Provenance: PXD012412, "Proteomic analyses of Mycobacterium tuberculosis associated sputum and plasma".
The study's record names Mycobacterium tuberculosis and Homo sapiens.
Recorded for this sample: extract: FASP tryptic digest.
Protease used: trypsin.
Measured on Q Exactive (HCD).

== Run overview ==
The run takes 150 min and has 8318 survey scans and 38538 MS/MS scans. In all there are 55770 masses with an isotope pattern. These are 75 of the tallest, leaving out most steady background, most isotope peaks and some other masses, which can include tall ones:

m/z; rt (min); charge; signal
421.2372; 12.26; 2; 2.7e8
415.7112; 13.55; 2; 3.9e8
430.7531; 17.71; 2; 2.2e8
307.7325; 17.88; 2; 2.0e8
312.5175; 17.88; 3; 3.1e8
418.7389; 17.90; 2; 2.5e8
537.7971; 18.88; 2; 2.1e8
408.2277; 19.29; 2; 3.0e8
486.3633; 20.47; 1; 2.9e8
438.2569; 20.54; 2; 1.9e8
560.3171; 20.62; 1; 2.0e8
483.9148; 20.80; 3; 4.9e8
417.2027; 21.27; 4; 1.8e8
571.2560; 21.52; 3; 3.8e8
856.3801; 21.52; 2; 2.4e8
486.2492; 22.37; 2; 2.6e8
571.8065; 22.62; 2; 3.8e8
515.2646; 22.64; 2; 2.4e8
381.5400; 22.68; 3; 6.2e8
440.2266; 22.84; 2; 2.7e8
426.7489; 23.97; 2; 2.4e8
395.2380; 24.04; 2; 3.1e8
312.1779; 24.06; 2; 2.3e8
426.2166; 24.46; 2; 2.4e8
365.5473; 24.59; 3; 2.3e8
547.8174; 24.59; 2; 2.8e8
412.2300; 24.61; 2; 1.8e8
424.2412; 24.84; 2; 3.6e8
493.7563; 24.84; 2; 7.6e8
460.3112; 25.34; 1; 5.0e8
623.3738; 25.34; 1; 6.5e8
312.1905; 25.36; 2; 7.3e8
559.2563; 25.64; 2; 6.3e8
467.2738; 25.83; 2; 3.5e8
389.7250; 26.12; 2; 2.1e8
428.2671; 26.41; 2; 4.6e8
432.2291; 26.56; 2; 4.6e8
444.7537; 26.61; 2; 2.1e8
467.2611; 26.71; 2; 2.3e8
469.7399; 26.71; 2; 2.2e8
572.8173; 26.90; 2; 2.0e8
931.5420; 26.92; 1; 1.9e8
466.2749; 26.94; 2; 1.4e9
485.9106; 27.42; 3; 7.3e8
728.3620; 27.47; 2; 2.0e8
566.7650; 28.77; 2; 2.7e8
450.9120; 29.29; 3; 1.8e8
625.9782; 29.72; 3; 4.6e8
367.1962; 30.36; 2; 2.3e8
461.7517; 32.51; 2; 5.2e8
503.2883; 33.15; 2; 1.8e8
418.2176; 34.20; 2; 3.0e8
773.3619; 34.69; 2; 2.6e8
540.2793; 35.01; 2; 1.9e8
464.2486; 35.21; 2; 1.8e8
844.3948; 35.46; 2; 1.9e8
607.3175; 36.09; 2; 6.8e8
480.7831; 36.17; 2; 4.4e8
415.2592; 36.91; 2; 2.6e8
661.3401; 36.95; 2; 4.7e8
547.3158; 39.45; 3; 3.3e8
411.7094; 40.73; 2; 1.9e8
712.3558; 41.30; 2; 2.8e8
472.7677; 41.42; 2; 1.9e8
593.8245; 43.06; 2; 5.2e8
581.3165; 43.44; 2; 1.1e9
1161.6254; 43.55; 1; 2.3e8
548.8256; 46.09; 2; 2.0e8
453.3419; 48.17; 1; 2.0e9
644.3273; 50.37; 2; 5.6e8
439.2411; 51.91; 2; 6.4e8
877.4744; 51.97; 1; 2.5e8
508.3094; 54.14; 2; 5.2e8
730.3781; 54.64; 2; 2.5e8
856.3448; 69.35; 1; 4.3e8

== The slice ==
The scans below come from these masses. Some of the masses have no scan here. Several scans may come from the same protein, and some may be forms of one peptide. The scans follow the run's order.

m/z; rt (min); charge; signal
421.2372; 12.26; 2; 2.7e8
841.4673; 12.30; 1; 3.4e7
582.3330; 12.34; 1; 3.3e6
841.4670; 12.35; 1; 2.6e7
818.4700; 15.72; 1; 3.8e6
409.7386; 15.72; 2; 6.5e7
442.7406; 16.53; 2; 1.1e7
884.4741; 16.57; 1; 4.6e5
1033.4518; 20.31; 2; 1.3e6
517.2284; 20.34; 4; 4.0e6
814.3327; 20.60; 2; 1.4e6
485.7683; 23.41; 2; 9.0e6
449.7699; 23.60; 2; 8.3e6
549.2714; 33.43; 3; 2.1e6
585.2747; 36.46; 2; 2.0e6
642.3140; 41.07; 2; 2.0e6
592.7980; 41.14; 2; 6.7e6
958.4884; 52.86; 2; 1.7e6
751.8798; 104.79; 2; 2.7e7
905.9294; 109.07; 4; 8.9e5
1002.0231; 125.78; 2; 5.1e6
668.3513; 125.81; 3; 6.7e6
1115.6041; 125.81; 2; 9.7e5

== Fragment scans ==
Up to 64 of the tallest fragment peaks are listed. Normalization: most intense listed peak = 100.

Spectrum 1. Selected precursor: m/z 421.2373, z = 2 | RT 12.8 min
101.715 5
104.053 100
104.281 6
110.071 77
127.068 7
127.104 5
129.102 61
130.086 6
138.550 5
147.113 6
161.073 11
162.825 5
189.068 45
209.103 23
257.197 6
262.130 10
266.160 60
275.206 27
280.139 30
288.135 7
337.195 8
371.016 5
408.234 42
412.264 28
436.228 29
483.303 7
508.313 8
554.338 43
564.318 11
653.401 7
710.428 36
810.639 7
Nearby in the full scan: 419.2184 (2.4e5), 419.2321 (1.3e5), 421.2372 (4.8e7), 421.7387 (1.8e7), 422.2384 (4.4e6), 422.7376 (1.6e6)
Assignment: MGVAAHKK, secure, 99%
From: Protein S100-A8 (S100A8, P05109)
Matched peaks:
101.715 5 ?
104.053 100 imm(M)
104.281 6 ?
110.071 77 imm(H)
127.068 7 ?
127.104 5 ?
129.102 61 y1-H2O
130.086 6 y1-NH3
138.550 5 ?
147.113 6 y1
161.073 11 a2
162.825 5 ?
189.068 45 b2
209.103 23 int(AH)
257.197 6 y2-H2O
262.130 10 ?
266.160 60 int(HK)
275.206 27 y2
280.139 30 int(AAH)
288.135 7 b3
337.195 8 int(AHK)
371.016 5 ?
408.234 42 int(AAHK)
412.264 28 y3
436.228 29 ?
483.303 7 y4
508.313 8 ?
554.338 43 y5
564.318 11 ?
653.401 7 y6
710.428 36 y7
810.639 7 ?

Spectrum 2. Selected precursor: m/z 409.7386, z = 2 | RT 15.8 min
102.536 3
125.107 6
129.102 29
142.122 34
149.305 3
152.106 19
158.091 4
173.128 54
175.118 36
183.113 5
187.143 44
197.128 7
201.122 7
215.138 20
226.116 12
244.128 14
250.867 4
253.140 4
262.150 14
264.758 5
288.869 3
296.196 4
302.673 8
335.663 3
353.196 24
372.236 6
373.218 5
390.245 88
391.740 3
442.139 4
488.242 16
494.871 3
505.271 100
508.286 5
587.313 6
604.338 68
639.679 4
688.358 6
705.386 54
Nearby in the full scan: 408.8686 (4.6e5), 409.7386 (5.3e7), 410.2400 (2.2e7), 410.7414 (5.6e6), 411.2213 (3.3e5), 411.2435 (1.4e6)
Assignment: LTVDKSR, secure, 99%
From: Immunoglobulin gamma-1 heavy chain (P0DOX5) (or a close relative)
Matched peaks:
102.536 3 ?
125.107 6 ?
129.102 29 ?
142.122 34 ?
149.305 3 ?
152.106 19 ?
158.091 4 y1-NH3
173.128 54 int(TV-CO)
175.118 36 y1
183.113 5 int(TV-H2O)
187.143 44 a2
197.128 7 b2-H2O
201.122 7 int(TV)
215.138 20 b2
226.116 12 ?
244.128 14 int(DK)
250.867 4 ?
253.140 4 y4++
262.150 14 y2
264.758 5 ?
288.869 3 ?
296.196 4 b3-H2O
302.673 8 y5++
335.663 3 ?
353.196 24 y6++
372.236 6 y3-H2O
373.218 5 y3-NH3
390.245 88 y3
391.740 3 ?
442.139 4 ?
488.242 16 y4-NH3
494.871 3 ?
505.271 100 y4
508.286 5 ?
587.313 6 y5-NH3
604.338 68 y5
639.679 4 ?
688.358 6 y6-NH3
705.386 54 y6

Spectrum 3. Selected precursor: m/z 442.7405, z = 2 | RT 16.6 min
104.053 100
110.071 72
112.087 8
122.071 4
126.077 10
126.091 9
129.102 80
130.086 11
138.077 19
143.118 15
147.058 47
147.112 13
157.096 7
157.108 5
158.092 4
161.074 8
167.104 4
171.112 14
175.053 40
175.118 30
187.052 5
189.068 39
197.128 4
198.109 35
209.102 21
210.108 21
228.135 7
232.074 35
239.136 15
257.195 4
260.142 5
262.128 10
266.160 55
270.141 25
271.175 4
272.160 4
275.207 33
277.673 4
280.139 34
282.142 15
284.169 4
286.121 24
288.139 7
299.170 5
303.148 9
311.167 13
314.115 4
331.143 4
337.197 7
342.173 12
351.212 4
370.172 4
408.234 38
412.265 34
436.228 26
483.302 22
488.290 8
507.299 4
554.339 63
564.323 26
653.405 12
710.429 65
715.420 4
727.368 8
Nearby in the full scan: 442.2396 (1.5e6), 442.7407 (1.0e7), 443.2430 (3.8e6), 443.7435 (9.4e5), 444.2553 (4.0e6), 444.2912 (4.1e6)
Against scan 1, the neutral mass is about 43.01 Da heavier. Recurring here: scan 1's y1, y2, y3, y4, y5, y6 and y7. Moved by the same mass: scan 1's b2 to 232.074, b3 to 331.143.
Assignment: [Carbamyl]-MGVAAHKK, probable, 90%
From: Protein S100-A8 (S100A8, P05109)
Matched peaks:
104.053 100 imm(M)
110.071 72 imm(H)
112.087 8 ?
122.071 4 ?
126.077 10 ?
126.091 9 ?
129.102 80 y1-H2O
130.086 11 y1-NH3
138.077 19 ?
143.118 15 int(VA-CO)
147.058 47 a1
147.112 13 y1
157.096 7 int(GV)
157.108 5 ?
158.092 4 ?
161.074 8 ?
167.104 4 ?
171.112 14 int(VA)
175.053 40 b1
175.118 30 ?
187.052 5 ?
189.068 39 ?
197.128 4 ?
198.109 35 ?
209.102 21 int(AH)
210.108 21 ?
228.135 7 int(GVA)
232.074 35 b2
239.136 15 ?
257.195 4 y2-H2O
260.142 5 ?
262.128 10 ?
266.160 55 int(HK)
270.141 25 ?
271.175 4 ?
272.160 4 ?
275.207 33 y2
277.673 4 y5++
280.139 34 int(AAH)
282.142 15 ?
284.169 4 ?
286.121 24 ?
288.139 7 ?
299.170 5 int(GVAA)
303.148 9 a3
311.167 13 ?
314.115 4 ?
331.143 4 b3
337.197 7 int(AHK)
342.173 12 ?
351.212 4 ?
370.172 4 ?
408.234 38 int(AAHK)
412.265 34 y3
436.228 26 ?
483.302 22 y4
488.290 8 ?
507.299 4 ?
554.339 63 y5
564.323 26 ?
653.405 12 y6
710.429 65 y7
715.420 4 ?
727.368 8 ?

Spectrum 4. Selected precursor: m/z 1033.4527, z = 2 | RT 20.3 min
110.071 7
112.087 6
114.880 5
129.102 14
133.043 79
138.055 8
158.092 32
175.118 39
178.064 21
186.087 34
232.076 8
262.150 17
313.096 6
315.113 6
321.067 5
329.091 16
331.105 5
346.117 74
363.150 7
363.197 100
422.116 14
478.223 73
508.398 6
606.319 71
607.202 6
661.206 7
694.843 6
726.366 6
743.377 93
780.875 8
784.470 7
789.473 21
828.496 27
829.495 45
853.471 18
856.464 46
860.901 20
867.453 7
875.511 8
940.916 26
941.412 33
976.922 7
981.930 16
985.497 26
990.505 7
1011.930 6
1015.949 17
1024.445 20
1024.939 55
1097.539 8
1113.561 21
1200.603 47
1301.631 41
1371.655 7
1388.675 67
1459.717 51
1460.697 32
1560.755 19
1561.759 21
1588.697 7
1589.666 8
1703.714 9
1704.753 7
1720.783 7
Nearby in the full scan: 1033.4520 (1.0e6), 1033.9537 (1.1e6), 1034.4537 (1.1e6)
Assignment: NAC[Carbamidomethyl]C[Carbamidomethyl]TASTSQELHKDTSR, secure, 99%
From: Folate receptor gamma (FOLR3, P41439) (or a close relative)
Matched peaks:
110.071 7 imm(H)
112.087 6 imm(R-NH3)
114.880 5 ?
129.102 14 ?
133.043 79 imm(C(cam))
138.055 8 ?
158.092 32 a2
175.118 39 y1
178.064 21 ?
186.087 34 b2
232.076 8 int(AC[Carbamidomethyl])
262.150 17 y2
313.096 6 ?
315.113 6 ?
321.067 5 int(C[Carbamidomethyl]C[Carbamidomethyl])
329.091 16 b3-NH3
331.105 5 ?
346.117 74 b3
363.150 7 ?
363.197 100 y3
422.116 14 int(C[Carbamidomethyl]C[Carbamidomethyl]T)
478.223 73 y4
508.398 6 ?
606.319 71 y5
607.202 6 b5
661.206 7 b6-NH3
694.843 6 y12++
726.366 6 ?
743.377 93 y6
780.875 8 y14++
784.470 7 ?
789.473 21 ?
828.496 27 ?
829.495 45 ?
853.471 18 ?
856.464 46 y7
860.901 20 y15++
867.453 7 ?
875.511 8 ?
940.916 26 y16++
941.412 33 y16++ isotope
976.922 7 ?
981.930 16 ?
985.497 26 y8
990.505 7 ?
1011.930 6 ?
1015.949 17 ?
1024.445 20 precursor-H2O++
1024.939 55 precursor-NH3++
1097.539 8 ?
1113.561 21 y9
1200.603 47 y10
1301.631 41 y11
1371.655 7 y12-NH3
1388.675 67 y12
1459.717 51 y13
1460.697 32 ?
1560.755 19 y14
1561.759 21 y14 isotope
1588.697 7 b14
1589.666 8 ?
1703.714 9 b15
1704.753 7 ?
1720.783 7 y15

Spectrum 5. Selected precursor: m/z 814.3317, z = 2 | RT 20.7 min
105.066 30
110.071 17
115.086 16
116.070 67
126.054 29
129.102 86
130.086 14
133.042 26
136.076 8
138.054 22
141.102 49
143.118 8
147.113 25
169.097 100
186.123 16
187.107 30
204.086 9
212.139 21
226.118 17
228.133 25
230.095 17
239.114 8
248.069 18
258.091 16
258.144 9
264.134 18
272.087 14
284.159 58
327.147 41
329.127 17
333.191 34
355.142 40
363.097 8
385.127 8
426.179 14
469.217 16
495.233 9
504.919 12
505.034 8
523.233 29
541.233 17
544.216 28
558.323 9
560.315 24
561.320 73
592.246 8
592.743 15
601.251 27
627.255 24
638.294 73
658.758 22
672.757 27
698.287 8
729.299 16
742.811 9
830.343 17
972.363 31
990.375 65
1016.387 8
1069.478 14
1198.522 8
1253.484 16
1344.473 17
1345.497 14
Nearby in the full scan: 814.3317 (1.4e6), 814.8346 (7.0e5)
Assignment: SC[Carbamidomethyl]DKTHTC[Carbamidomethyl]PPC[Carbamidomethyl]PAP, secure, 99%
From: Immunoglobulin gamma-1 heavy chain (P0DOX5) (or a close relative)
Matched peaks:
105.066 30 ?
110.071 17 imm(H)
115.086 16 ?
116.070 67 y1
126.054 29 ?
129.102 86 ?
130.086 14 ?
133.042 26 imm(C(cam))
136.076 8 ?
138.054 22 ?
141.102 49 ?
143.118 8 ?
147.113 25 ?
169.097 100 y2-H2O
186.123 16 ?
187.107 30 y2
204.086 9 ?
212.139 21 ?
226.118 17 ?
228.133 25 ?
230.095 17 ?
239.114 8 ?
248.069 18 b2
258.091 16 ?
258.144 9 ?
264.134 18 ?
272.087 14 ?
284.159 58 y3
327.147 41 ?
329.127 17 int(C[Carbamidomethyl]PA)
333.191 34 ?
355.142 40 int(C[Carbamidomethyl]PP)
363.097 8 b3
385.127 8 ?
426.179 14 y4-H2O
469.217 16 ?
495.233 9 ?
504.919 12 ?
505.034 8 ?
523.233 29 int(PPC[Carbamidomethyl]PA)
541.233 17 ?
544.216 28 b9++
558.323 9 ?
560.315 24 ?
561.320 73 ?
592.246 8 ?
592.743 15 b10++
601.251 27 ?
627.255 24 ?
638.294 73 y6
658.758 22 ?
672.757 27 b11++
698.287 8 ?
729.299 16 b6
742.811 9 ?
830.343 17 b7
972.363 31 b8-H2O
990.375 65 b8
1016.387 8 ?
1069.478 14 ?
1198.522 8 ?
1253.484 16 ?
1344.473 17 ?
1345.497 14 ?

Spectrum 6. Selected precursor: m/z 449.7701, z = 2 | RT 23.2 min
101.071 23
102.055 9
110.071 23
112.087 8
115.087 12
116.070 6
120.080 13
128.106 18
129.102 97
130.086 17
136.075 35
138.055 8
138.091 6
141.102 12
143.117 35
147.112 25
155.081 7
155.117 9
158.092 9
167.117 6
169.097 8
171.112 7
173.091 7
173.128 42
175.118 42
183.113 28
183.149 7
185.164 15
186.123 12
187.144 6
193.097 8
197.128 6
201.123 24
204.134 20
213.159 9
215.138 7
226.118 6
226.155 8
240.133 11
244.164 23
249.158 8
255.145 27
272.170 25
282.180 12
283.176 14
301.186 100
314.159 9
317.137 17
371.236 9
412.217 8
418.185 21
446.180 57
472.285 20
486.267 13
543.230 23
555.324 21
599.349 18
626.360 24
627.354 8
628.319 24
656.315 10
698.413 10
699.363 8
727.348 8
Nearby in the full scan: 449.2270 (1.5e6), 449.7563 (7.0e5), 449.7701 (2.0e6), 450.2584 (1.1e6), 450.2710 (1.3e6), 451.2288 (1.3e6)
Assignment: no confident match

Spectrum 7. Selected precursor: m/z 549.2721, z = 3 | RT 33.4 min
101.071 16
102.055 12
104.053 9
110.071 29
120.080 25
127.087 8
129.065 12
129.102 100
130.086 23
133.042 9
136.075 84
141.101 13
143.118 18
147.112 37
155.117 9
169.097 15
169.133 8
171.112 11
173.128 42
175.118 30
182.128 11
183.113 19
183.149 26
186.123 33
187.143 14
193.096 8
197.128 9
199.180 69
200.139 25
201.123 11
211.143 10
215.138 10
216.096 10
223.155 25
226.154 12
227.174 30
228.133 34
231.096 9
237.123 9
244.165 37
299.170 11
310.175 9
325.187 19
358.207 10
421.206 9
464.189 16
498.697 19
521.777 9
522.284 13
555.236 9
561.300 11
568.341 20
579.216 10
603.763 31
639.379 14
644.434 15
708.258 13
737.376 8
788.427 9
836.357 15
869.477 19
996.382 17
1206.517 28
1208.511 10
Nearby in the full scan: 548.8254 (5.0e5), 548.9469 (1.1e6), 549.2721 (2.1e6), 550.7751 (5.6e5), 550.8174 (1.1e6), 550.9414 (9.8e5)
Assignment: ILNVPLC[Carbamidomethyl]KEDC[Carbamidomethyl]ER, secure, 99%
From: Folate receptor gamma (FOLR3, P41439)
Matched peaks:
101.071 16 ?
102.055 12 imm(E)
104.053 9 ?
110.071 29 ?
120.080 25 ?
127.087 8 ?
129.065 12 ?
129.102 100 ?
130.086 23 ?
133.042 9 imm(C(cam))
136.075 84 ?
141.101 13 ?
143.118 18 ?
147.112 37 ?
155.117 9 ?
169.097 15 ?
169.133 8 ?
171.112 11 ?
173.128 42 ?
175.118 30 y1
182.128 11 ?
183.113 19 ?
183.149 26 ?
186.123 33 ?
187.143 14 ?
193.096 8 ?
197.128 9 ?
199.180 69 a2
200.139 25 ?
201.123 11 ?
211.143 10 ?
215.138 10 ?
216.096 10 ?
223.155 25 ?
226.154 12 ?
227.174 30 b2
228.133 34 ?
231.096 9 ?
237.123 9 ?
244.165 37 ?
299.170 11 ?
310.175 9 ?
325.187 19 ?
358.207 10 ?
421.206 9 ?
464.189 16 y3
498.697 19 y7++
521.777 9 ?
522.284 13 ?
555.236 9 y8++
561.300 11 ?
568.341 20 ?
579.216 10 y4
603.763 31 y9++
639.379 14 ?
644.434 15 ?
708.258 13 y5
737.376 8 ?
788.427 9 ?
836.357 15 y6
869.477 19 ?
996.382 17 y7
1206.517 28 y9
1208.511 10 ?

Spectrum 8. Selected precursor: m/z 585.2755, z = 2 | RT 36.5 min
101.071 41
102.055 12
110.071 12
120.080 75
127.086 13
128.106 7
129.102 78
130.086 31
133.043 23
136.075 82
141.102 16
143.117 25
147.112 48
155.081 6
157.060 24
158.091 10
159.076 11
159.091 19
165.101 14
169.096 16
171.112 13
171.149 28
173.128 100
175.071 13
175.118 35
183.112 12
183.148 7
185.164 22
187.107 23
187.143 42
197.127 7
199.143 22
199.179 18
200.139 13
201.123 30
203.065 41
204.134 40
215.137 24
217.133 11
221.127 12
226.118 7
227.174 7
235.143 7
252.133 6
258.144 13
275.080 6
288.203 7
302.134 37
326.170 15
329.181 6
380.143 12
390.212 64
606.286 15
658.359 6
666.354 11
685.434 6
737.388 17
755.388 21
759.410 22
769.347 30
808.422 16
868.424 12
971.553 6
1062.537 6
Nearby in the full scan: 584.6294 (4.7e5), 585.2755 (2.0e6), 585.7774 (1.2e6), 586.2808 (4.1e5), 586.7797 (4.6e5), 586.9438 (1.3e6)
Assignment: SDVVYTDWK[Carbamidomethyl], outside chance, 25% / SDVVYTD[Carbamidomethyl]WK, outside chance, 10% / none of these, favoured, 65%
From: Alpha-1-acid glycoprotein 1 (ORM1, P02763), if the peptide is right
Matched peaks for the leading candidate:
101.071 41 ?
102.055 12 ?
110.071 12 ?
120.080 75 ?
127.086 13 ?
128.106 7 ?
129.102 78 ?
130.086 31 ?
133.043 23 ?
136.075 82 imm(Y)
141.102 16 ?
143.117 25 ?
147.112 48 ?
155.081 6 ?
157.060 24 ?
158.091 10 ?
159.076 11 ?
159.091 19 imm(W)
165.101 14 ?
169.096 16 ?
171.112 13 ?
171.149 28 ?
173.128 100 ?
175.071 13 a2
175.118 35 ?
183.112 12 ?
183.148 7 ?
185.164 22 ?
187.107 23 y1-NH3
187.143 42 ?
197.127 7 ?
199.143 22 ?
199.179 18 ?
200.139 13 ?
201.123 30 ?
203.065 41 b2
204.134 40 y1
215.137 24 ?
217.133 11 ?
221.127 12 ?
226.118 7 ?
227.174 7 ?
235.143 7 ?
252.133 6 ?
258.144 13 ?
275.080 6 ?
288.203 7 ?
302.134 37 b3
326.170 15 ?
329.181 6 ?
380.143 12 int(YTD)
390.212 64 y2
606.286 15 y4
658.359 6 ?
666.354 11 ?
685.434 6 ?
737.388 17 ?
755.388 21 ?
759.410 22 ?
769.347 30 y5
808.422 16 ?
868.424 12 y6
971.553 6 ?
1062.537 6 ?

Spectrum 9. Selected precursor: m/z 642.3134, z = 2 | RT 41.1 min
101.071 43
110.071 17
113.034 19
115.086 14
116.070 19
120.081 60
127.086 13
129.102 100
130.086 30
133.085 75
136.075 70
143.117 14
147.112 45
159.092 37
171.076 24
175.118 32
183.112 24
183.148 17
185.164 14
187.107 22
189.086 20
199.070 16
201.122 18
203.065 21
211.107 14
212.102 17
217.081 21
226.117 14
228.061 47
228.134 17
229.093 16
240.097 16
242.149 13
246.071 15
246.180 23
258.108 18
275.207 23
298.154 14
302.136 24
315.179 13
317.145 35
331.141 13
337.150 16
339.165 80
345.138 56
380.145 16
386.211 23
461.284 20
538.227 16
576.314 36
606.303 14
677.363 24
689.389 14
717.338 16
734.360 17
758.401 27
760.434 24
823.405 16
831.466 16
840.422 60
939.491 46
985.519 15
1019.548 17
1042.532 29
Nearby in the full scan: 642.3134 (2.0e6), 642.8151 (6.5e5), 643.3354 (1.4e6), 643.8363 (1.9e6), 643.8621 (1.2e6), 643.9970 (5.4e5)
Assignment: [Carbamyl]-SDVVYTDWKK, probable, 90%
From: Alpha-1-acid glycoprotein 1 (ORM1, P02763)
Matched peaks:
101.071 43 ?
110.071 17 ?
113.034 19 ?
115.086 14 ?
116.070 19 ?
120.081 60 ?
127.086 13 ?
129.102 100 y1-H2O
130.086 30 y1-NH3
133.085 75 ?
136.075 70 imm(Y)
143.117 14 ?
147.112 45 y1
159.092 37 imm(W)
171.076 24 ?
175.118 32 ?
183.112 24 ?
183.148 17 ?
185.164 14 ?
187.107 22 ?
189.086 20 ?
199.070 16 ?
201.122 18 ?
203.065 21 ?
211.107 14 ?
212.102 17 ?
217.081 21 ?
226.117 14 ?
228.061 47 b2-H2O
228.134 17 ?
229.093 16 ?
240.097 16 ?
242.149 13 ?
246.071 15 b2
246.180 23 ?
258.108 18 ?
275.207 23 y2
298.154 14 ?
302.136 24 ?
315.179 13 ?
317.145 35 a3
331.141 13 ?
337.150 16 ?
339.165 80 ?
345.138 56 b3
380.145 16 int(YTD)
386.211 23 ?
461.284 20 y3
538.227 16 ?
576.314 36 y4
606.303 14 ?
677.363 24 y5
689.389 14 ?
717.338 16 ?
734.360 17 ?
758.401 27 ?
760.434 24 ?
823.405 16 y6-NH3
831.466 16 ?
840.422 60 y6
939.491 46 y7
985.519 15 ?
1019.548 17 ?
1042.532 29 ?

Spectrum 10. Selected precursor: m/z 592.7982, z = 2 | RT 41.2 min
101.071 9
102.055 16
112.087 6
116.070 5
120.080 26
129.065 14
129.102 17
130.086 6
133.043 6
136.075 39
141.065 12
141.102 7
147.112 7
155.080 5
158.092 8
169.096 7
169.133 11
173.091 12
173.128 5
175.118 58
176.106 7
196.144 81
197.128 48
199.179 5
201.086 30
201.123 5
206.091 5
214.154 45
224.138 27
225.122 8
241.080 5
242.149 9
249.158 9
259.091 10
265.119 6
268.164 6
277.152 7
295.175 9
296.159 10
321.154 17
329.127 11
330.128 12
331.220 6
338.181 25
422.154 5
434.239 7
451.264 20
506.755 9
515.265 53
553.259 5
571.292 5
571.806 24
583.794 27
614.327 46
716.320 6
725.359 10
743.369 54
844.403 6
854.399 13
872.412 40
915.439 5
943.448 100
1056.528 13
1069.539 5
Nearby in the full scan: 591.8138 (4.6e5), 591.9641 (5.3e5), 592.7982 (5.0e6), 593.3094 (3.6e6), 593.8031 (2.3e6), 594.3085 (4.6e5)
Assignment: QLAEEYLYR, secure, 99%
From: Matrix metalloproteinase-9 (MMP9, P14780)
Matched peaks:
101.071 9 a1
102.055 16 imm(E)
112.087 6 imm(R-NH3)
116.070 5 ?
120.080 26 ?
129.065 14 ?
129.102 17 ?
130.086 6 ?
133.043 6 ?
136.075 39 imm(Y)
141.065 12 ?
141.102 7 ?
147.112 7 ?
155.080 5 ?
158.092 8 y1-NH3
169.096 7 ?
169.133 11 ?
173.091 12 int(AE-CO)
173.128 5 ?
175.118 58 y1
176.106 7 ?
196.144 81 ?
197.128 48 ?
199.179 5 ?
201.086 30 int(AE)
201.123 5 ?
206.091 5 ?
214.154 45 a2
224.138 27 b2-H2O
225.122 8 b2-NH3
241.080 5 int(EE-H2O)
242.149 9 b2
249.158 9 int(YL-CO)
259.091 10 int(EE)
265.119 6 ?
268.164 6 ?
277.152 7 int(YL)
295.175 9 b3-H2O
296.159 10 b3-NH3
321.154 17 y2-NH3
329.127 11 ?
330.128 12 int(AEE)
331.220 6 ?
338.181 25 y2
422.154 5 int(EEY)
434.239 7 y3-NH3
451.264 20 y3
506.755 9 ?
515.265 53 ?
553.259 5 b5-H2O
571.292 5 ?
571.806 24 ?
583.794 27 precursor-H2O++
614.327 46 y4
716.320 6 b6-H2O
725.359 10 y5-H2O
743.369 54 y5
844.403 6 ?
854.399 13 y6-H2O
872.412 40 y6
915.439 5 ?
943.448 100 y7
1056.528 13 y8
1069.539 5 ?

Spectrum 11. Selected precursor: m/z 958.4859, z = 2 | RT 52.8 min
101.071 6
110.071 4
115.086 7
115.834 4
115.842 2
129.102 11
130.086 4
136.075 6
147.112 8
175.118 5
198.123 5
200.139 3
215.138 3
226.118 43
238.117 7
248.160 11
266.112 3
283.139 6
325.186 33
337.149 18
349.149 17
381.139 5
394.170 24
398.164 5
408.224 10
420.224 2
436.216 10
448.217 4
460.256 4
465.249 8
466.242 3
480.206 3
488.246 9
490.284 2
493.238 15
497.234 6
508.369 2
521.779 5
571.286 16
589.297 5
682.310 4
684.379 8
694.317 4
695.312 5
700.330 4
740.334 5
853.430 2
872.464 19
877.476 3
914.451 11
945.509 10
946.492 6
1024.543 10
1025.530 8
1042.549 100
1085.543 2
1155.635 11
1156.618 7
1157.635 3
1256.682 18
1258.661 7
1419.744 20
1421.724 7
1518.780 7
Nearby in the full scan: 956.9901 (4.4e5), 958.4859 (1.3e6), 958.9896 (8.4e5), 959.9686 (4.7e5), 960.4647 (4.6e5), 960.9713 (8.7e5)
Assignment: [Carbamyl]-EPQVYTLPPSRDELTK, probable, 90%
From: Immunoglobulin gamma-1 heavy chain (P0DOX5) (or a close relative)
Matched peaks:
101.071 6 imm(Q)
110.071 4 ?
115.086 7 ?
115.834 4 ?
115.842 2 ?
129.102 11 y1-H2O
130.086 4 y1-NH3
136.075 6 imm(Y)
147.112 8 y1
175.118 5 ?
198.123 5 int(PQ-CO)
200.139 3 ?
215.138 3 int(TL)
226.118 43 int(PQ)
238.117 7 ?
248.160 11 y2
266.112 3 ?
283.139 6 ?
325.186 33 int(PQV)
337.149 18 ?
349.149 17 ?
381.139 5 b3-NH3
394.170 24 ?
398.164 5 b3
408.224 10 ?
420.224 2 ?
436.216 10 ?
448.217 4 ?
460.256 4 ?
465.249 8 ?
466.242 3 ?
480.206 3 b4-NH3
488.246 9 int(PQVY)
490.284 2 y4
493.238 15 ?
497.234 6 b4
508.369 2 ?
521.779 5 y9++
571.286 16 ?
589.297 5 int(PQVYT)
682.310 4 int(PPSRDE)
684.379 8 ?
694.317 4 ?
695.312 5 ?
700.330 4 ?
740.334 5 ?
853.430 2 ?
872.464 19 y15++
877.476 3 ?
914.451 11 ?
945.509 10 ?
946.492 6 ?
1024.543 10 y9-H2O
1025.530 8 y9-NH3
1042.549 100 y9
1085.543 2 ?
1155.635 11 y10
1156.618 7 ?
1157.635 3 ?
1256.682 18 y11
1258.661 7 ?
1419.744 20 y12
1421.724 7 ?
1518.780 7 ?

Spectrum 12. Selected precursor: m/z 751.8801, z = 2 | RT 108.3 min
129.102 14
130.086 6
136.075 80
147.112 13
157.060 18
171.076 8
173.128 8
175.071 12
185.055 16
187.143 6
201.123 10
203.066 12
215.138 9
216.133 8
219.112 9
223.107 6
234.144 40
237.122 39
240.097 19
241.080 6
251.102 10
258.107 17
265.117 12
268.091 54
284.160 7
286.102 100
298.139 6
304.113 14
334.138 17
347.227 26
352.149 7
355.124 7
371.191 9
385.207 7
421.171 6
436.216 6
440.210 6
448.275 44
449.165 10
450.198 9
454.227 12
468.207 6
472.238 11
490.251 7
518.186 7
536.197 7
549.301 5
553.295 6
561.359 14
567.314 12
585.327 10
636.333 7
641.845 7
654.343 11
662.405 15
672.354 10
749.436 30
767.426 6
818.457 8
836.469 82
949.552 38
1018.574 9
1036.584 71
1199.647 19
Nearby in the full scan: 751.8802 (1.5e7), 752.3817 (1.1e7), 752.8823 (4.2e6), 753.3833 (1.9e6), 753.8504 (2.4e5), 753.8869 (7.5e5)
Assignment: DSTYSLSSTLTLSK, secure, 99%
From: Immunoglobulin kappa light chain (P0DOX7) (or a close relative)
Matched peaks:
129.102 14 y1-H2O
130.086 6 y1-NH3
136.075 80 imm(Y)
147.112 13 y1
157.060 18 ?
171.076 8 ?
173.128 8 int(SL-CO)
175.071 12 a2
185.055 16 b2-H2O
187.143 6 int(TL-CO)
201.123 10 int(SL)
203.066 12 b2
215.138 9 int(TL)
216.133 8 y2-H2O
219.112 9 ?
223.107 6 int(YS-CO)
234.144 40 y2
237.122 39 int(TY-CO)
240.097 19 ?
241.080 6 ?
251.102 10 int(YS)
258.107 17 ?
265.117 12 int(TY)
268.091 54 ?
284.160 7 ?
286.102 100 b3-H2O
298.139 6 ?
304.113 14 b3
334.138 17 int(STY-H2O)
347.227 26 y3
352.149 7 int(STY)
355.124 7 ?
371.191 9 ?
385.207 7 ?
421.171 6 ?
436.216 6 ?
440.210 6 ?
448.275 44 y4
449.165 10 b4-H2O
450.198 9 ?
454.227 12 ?
468.207 6 ?
472.238 11 ?
490.251 7 ?
518.186 7 ?
536.197 7 b5-H2O
549.301 5 ?
553.295 6 ?
561.359 14 y5
567.314 12 ?
585.327 10 ?
636.333 7 ?
641.845 7 y12-H2O++
654.343 11 ?
662.405 15 y6
672.354 10 ?
749.436 30 y7
767.426 6 ?
818.457 8 y8-H2O
836.469 82 y8
949.552 38 y9
1018.574 9 y10-H2O
1036.584 71 y10
1199.647 19 y11

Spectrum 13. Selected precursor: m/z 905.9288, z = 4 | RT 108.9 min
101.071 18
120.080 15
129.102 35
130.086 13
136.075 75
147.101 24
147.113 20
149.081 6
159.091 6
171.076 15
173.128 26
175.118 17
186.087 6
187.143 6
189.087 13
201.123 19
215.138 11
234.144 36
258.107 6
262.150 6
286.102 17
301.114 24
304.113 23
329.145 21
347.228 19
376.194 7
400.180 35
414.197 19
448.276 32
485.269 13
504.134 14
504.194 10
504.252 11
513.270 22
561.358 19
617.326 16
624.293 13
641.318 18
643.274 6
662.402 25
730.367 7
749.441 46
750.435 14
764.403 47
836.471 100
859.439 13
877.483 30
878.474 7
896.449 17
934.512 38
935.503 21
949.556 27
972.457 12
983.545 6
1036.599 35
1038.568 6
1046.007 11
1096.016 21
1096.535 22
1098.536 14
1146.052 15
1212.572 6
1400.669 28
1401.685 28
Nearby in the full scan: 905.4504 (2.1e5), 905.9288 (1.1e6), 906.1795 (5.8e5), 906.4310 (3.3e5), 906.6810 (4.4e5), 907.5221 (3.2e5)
Assignment: VDNALQSGNSQESVTEQDSKDSTYSLSSTLTLSK via the M+1 peak, uncertain, 55% / VDNALQSGNSQESVTEQ[Deamidated]DSKDSTYSLSSTLTLSK, outside chance, 25% / none of these, outside chance, 20%
From: Immunoglobulin kappa light chain (P0DOX7) (or a close relative)
Matched peaks for the leading candidate:
101.071 18 imm(Q)
120.080 15 ?
129.102 35 y1-H2O
130.086 13 y1-NH3
136.075 75 imm(Y)
147.101 24 ?
147.113 20 y1
149.081 6 ?
159.091 6 ?
171.076 15 int(ST-H2O)
173.128 26 int(VT-CO)
175.118 17 ?
186.087 6 int(NA)
187.143 6 int(TL-CO)
189.087 13 int(ST)
201.123 19 int(VT)
215.138 11 int(TL)
234.144 36 y2
258.107 6 int(QE)
262.150 6 ?
286.102 17 int(DST-H2O)
301.114 24 int(DNA)
304.113 23 int(DST)
329.145 21 b3
347.228 19 y3
376.194 7 ?
400.180 35 b4
414.197 19 int(DNAL)
448.276 32 y4
485.269 13 a5
504.134 14 ?
504.194 10 ?
504.252 11 ?
513.270 22 b5
561.358 19 y5
617.326 16 ?
624.293 13 b6-NH3
641.318 18 b6
643.274 6 ?
662.402 25 y6
730.367 7 ?
749.441 46 y7
750.435 14 ?
764.403 47 ?
836.471 100 y8
859.439 13 y16++
877.483 30 ?
878.474 7 ?
896.449 17 ?
934.512 38 ?
935.503 21 ?
949.556 27 y9
972.457 12 y18-NH3++
983.545 6 ?
1036.599 35 y10
1038.568 6 ?
1046.007 11 ?
1096.016 21 y20++
1096.535 22 ?
1098.536 14 ?
1146.052 15 ?
1212.572 6 ?
1400.669 28 ?
1401.685 28 ?

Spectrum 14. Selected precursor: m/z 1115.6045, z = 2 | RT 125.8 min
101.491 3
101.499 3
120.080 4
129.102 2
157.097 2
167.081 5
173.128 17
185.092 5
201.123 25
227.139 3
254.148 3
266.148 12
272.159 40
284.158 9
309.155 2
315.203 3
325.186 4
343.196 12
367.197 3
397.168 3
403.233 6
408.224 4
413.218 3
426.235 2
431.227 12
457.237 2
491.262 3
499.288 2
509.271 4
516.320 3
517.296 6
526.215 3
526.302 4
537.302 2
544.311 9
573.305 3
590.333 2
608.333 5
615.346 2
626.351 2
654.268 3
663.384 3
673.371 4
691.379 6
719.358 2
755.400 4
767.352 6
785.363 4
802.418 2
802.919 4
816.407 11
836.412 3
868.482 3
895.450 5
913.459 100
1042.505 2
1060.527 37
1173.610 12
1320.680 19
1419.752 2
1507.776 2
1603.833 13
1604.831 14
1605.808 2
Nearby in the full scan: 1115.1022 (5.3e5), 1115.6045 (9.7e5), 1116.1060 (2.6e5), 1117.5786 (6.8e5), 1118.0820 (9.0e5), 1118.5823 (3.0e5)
Assignment: VKGTVAAPSVFIFPPSDEQLK, probable, 90%
From: Immunoglobulin kappa light chain (P0DOX7)
Matched peaks:
101.491 3 ?
101.499 3 ?
120.080 4 imm(F)
129.102 2 y1-H2O
157.097 2 int(PS-CO)
167.081 5 int(PS-H2O)
173.128 17 int(TV-CO)
185.092 5 int(PS)
201.123 25 int(TV)
227.139 3 ?
254.148 3 int(TVA-H2O)
266.148 12 int(PSV-H2O)
272.159 40 int(TVA)
284.158 9 int(PSV)
309.155 2 ?
315.203 3 ?
325.186 4 ?
343.196 12 int(TVAA)
367.197 3 ?
397.168 3 int(PPSD)
403.233 6 ?
408.224 4 int(FIF)
413.218 3 ?
426.235 2 ?
431.227 12 int(PSVF)
457.237 2 ?
491.262 3 ?
499.288 2 y4-H2O
509.271 4 ?
516.320 3 ?
517.296 6 y4
526.215 3 int(PPSDE)
526.302 4 ?
537.302 2 ?
544.311 9 int(PSVFI)
573.305 3 ?
590.333 2 ?
608.333 5 ?
615.346 2 ?
626.351 2 ?
654.268 3 int(PPSDEQ)
663.384 3 ?
673.371 4 ?
691.379 6 int(PSVFIF)
719.358 2 y6
755.400 4 ?
767.352 6 ?
785.363 4 ?
802.418 2 y14++
802.919 4 y14++ isotope
816.407 11 y7
836.412 3 ?
868.482 3 ?
895.450 5 y8-H2O
913.459 100 y8
1042.505 2 ?
1060.527 37 y9
1173.610 12 y10
1320.680 19 y11
1419.752 2 y12
1507.776 2 ?
1603.833 13 y14
1604.831 14 y14 isotope
1605.808 2 ?

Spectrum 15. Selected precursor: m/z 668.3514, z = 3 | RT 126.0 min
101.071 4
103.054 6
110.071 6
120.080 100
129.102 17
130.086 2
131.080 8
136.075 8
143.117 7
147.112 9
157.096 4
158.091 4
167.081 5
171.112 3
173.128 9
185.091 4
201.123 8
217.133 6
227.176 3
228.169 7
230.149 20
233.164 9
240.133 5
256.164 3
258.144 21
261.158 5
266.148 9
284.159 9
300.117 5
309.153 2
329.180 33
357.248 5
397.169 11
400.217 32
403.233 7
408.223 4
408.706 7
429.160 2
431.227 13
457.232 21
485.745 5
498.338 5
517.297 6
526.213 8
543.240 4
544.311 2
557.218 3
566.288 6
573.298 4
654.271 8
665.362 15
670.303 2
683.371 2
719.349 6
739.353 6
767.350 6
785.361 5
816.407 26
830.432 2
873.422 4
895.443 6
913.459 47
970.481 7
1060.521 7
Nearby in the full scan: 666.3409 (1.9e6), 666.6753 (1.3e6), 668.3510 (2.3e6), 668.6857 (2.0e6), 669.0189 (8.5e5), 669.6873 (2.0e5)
Against scan 14, the neutral mass is about 227.16 Da lighter. Shared peaks include that scan's y4, y6, y7, y8 and y9.
Assignment: GTVAAPSVFIFPPSDEQLK, secure, 99%
From: Immunoglobulin kappa light chain (P0DOX7)
Matched peaks:
101.071 4 imm(Q)
103.054 6 ?
110.071 6 ?
120.080 100 imm(F)
129.102 17 y1-H2O
130.086 2 y1-NH3
131.080 8 a2
136.075 8 ?
143.117 7 int(VA-CO)
147.112 9 y1
157.096 4 int(PS-CO)
158.091 4 ?
167.081 5 int(PS-H2O)
171.112 3 int(VA)
173.128 9 int(TV-CO)
185.091 4 int(PS)
201.123 8 int(TV)
217.133 6 ?
227.176 3 ?
228.169 7 ?
230.149 20 a3
233.164 9 int(FI-CO)
240.133 5 b3-H2O
256.164 3 ?
258.144 21 b3
261.158 5 int(FI)
266.148 9 int(PSV-H2O)
284.159 9 int(PSV)
300.117 5 int(PSD)
309.153 2 ?
329.180 33 b4
357.248 5 ?
397.169 11 int(PPSD)
400.217 32 b5
403.233 7 ?
408.223 4 int(FIF)
408.706 7 y7++
429.160 2 int(PSDE)
431.227 13 int(PSVF)
457.232 21 y8++
485.745 5 ?
498.338 5 ?
517.297 6 y4
526.213 8 int(PPSDE)
543.240 4 ?
544.311 2 int(PSVFI)
557.218 3 int(PSDEQ)
566.288 6 b7-H2O
573.298 4 ?
654.271 8 int(PPSDEQ)
665.362 15 b8-H2O
670.303 2 int(PSDEQL)
683.371 2 b8
719.349 6 y6
739.353 6 ?
767.350 6 ?
785.361 5 ?
816.407 26 y7
830.432 2 b9
873.422 4 ?
895.443 6 y8-H2O
913.459 47 y8
970.481 7 ?
1060.521 7 y9

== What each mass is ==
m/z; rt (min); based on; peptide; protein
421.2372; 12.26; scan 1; MGVAAHKK; S100A8
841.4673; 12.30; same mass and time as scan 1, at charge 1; MGVAAHKK; S100A8
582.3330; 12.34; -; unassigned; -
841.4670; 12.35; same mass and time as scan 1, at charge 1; MGVAAHKK; S100A8
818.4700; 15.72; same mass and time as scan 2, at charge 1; LTVDKSR; Immunoglobulin gamma-1 heavy chain (P0DOX5) (or a close relative)
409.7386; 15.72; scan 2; LTVDKSR; Immunoglobulin gamma-1 heavy chain (P0DOX5) (or a close relative)
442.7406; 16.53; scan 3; [Carbamyl]-MGVAAHKK; S100A8
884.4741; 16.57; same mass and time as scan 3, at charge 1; [Carbamyl]-MGVAAHKK; S100A8
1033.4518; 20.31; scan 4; NAC[Carbamidomethyl]C[Carbamidomethyl]TASTSQELHKDTSR; FOLR3 (or a close relative)
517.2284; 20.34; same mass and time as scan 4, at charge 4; NAC[Carbamidomethyl]C[Carbamidomethyl]TASTSQELHKDTSR; FOLR3 (or a close relative)
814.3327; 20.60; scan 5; SC[Carbamidomethyl]DKTHTC[Carbamidomethyl]PPC[Carbamidomethyl]PAP; Immunoglobulin gamma-1 heavy chain (P0DOX5) (or a close relative)
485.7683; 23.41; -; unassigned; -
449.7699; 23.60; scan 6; unassigned; -
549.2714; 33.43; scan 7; ILNVPLC[Carbamidomethyl]KEDC[Carbamidomethyl]ER; FOLR3
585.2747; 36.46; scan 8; SDVVYTDWK[Carbamidomethyl] (only a guess); ORM1, if the peptide is right
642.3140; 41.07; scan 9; [Carbamyl]-SDVVYTDWKK; ORM1
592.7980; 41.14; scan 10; QLAEEYLYR; MMP9
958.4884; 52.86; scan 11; [Carbamyl]-EPQVYTLPPSRDELTK; Immunoglobulin gamma-1 heavy chain (P0DOX5) (or a close relative)
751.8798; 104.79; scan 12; DSTYSLSSTLTLSK; Immunoglobulin kappa light chain (P0DOX7) (or a close relative)
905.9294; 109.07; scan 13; VDNALQSGNSQESVTEQDSKDSTYSLSSTLTLSK via the M+1 peak (uncertain); Immunoglobulin kappa light chain (P0DOX7) (or a close relative)
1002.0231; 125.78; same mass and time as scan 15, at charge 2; GTVAAPSVFIFPPSDEQLK; Immunoglobulin kappa light chain (P0DOX7)
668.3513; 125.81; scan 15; GTVAAPSVFIFPPSDEQLK; Immunoglobulin kappa light chain (P0DOX7)
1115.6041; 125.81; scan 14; VKGTVAAPSVFIFPPSDEQLK; Immunoglobulin kappa light chain (P0DOX7)

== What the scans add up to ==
- Scans 2, 5 and 11: 3 peptides of Immunoglobulin gamma-1 heavy chain (P0DOX5). These scans cover residues 221-234, 347-362 and 412-418 of its 449 residues. Each could also come from a close relative.
- Scans 4 and 7: 2 peptides of Folate receptor gamma (FOLR3, P41439). These scans cover residues 63-80 and 129-141 of its 245 residues. 1 of the peptides could also come from a close relative.
- Scans 12, 13, 14 and 15: 4 peptides of Immunoglobulin kappa light chain (P0DOX7). These scans cover residues 106-126 and 150-183 of its 214 residues. 2 of the peptides could also come from a close relative.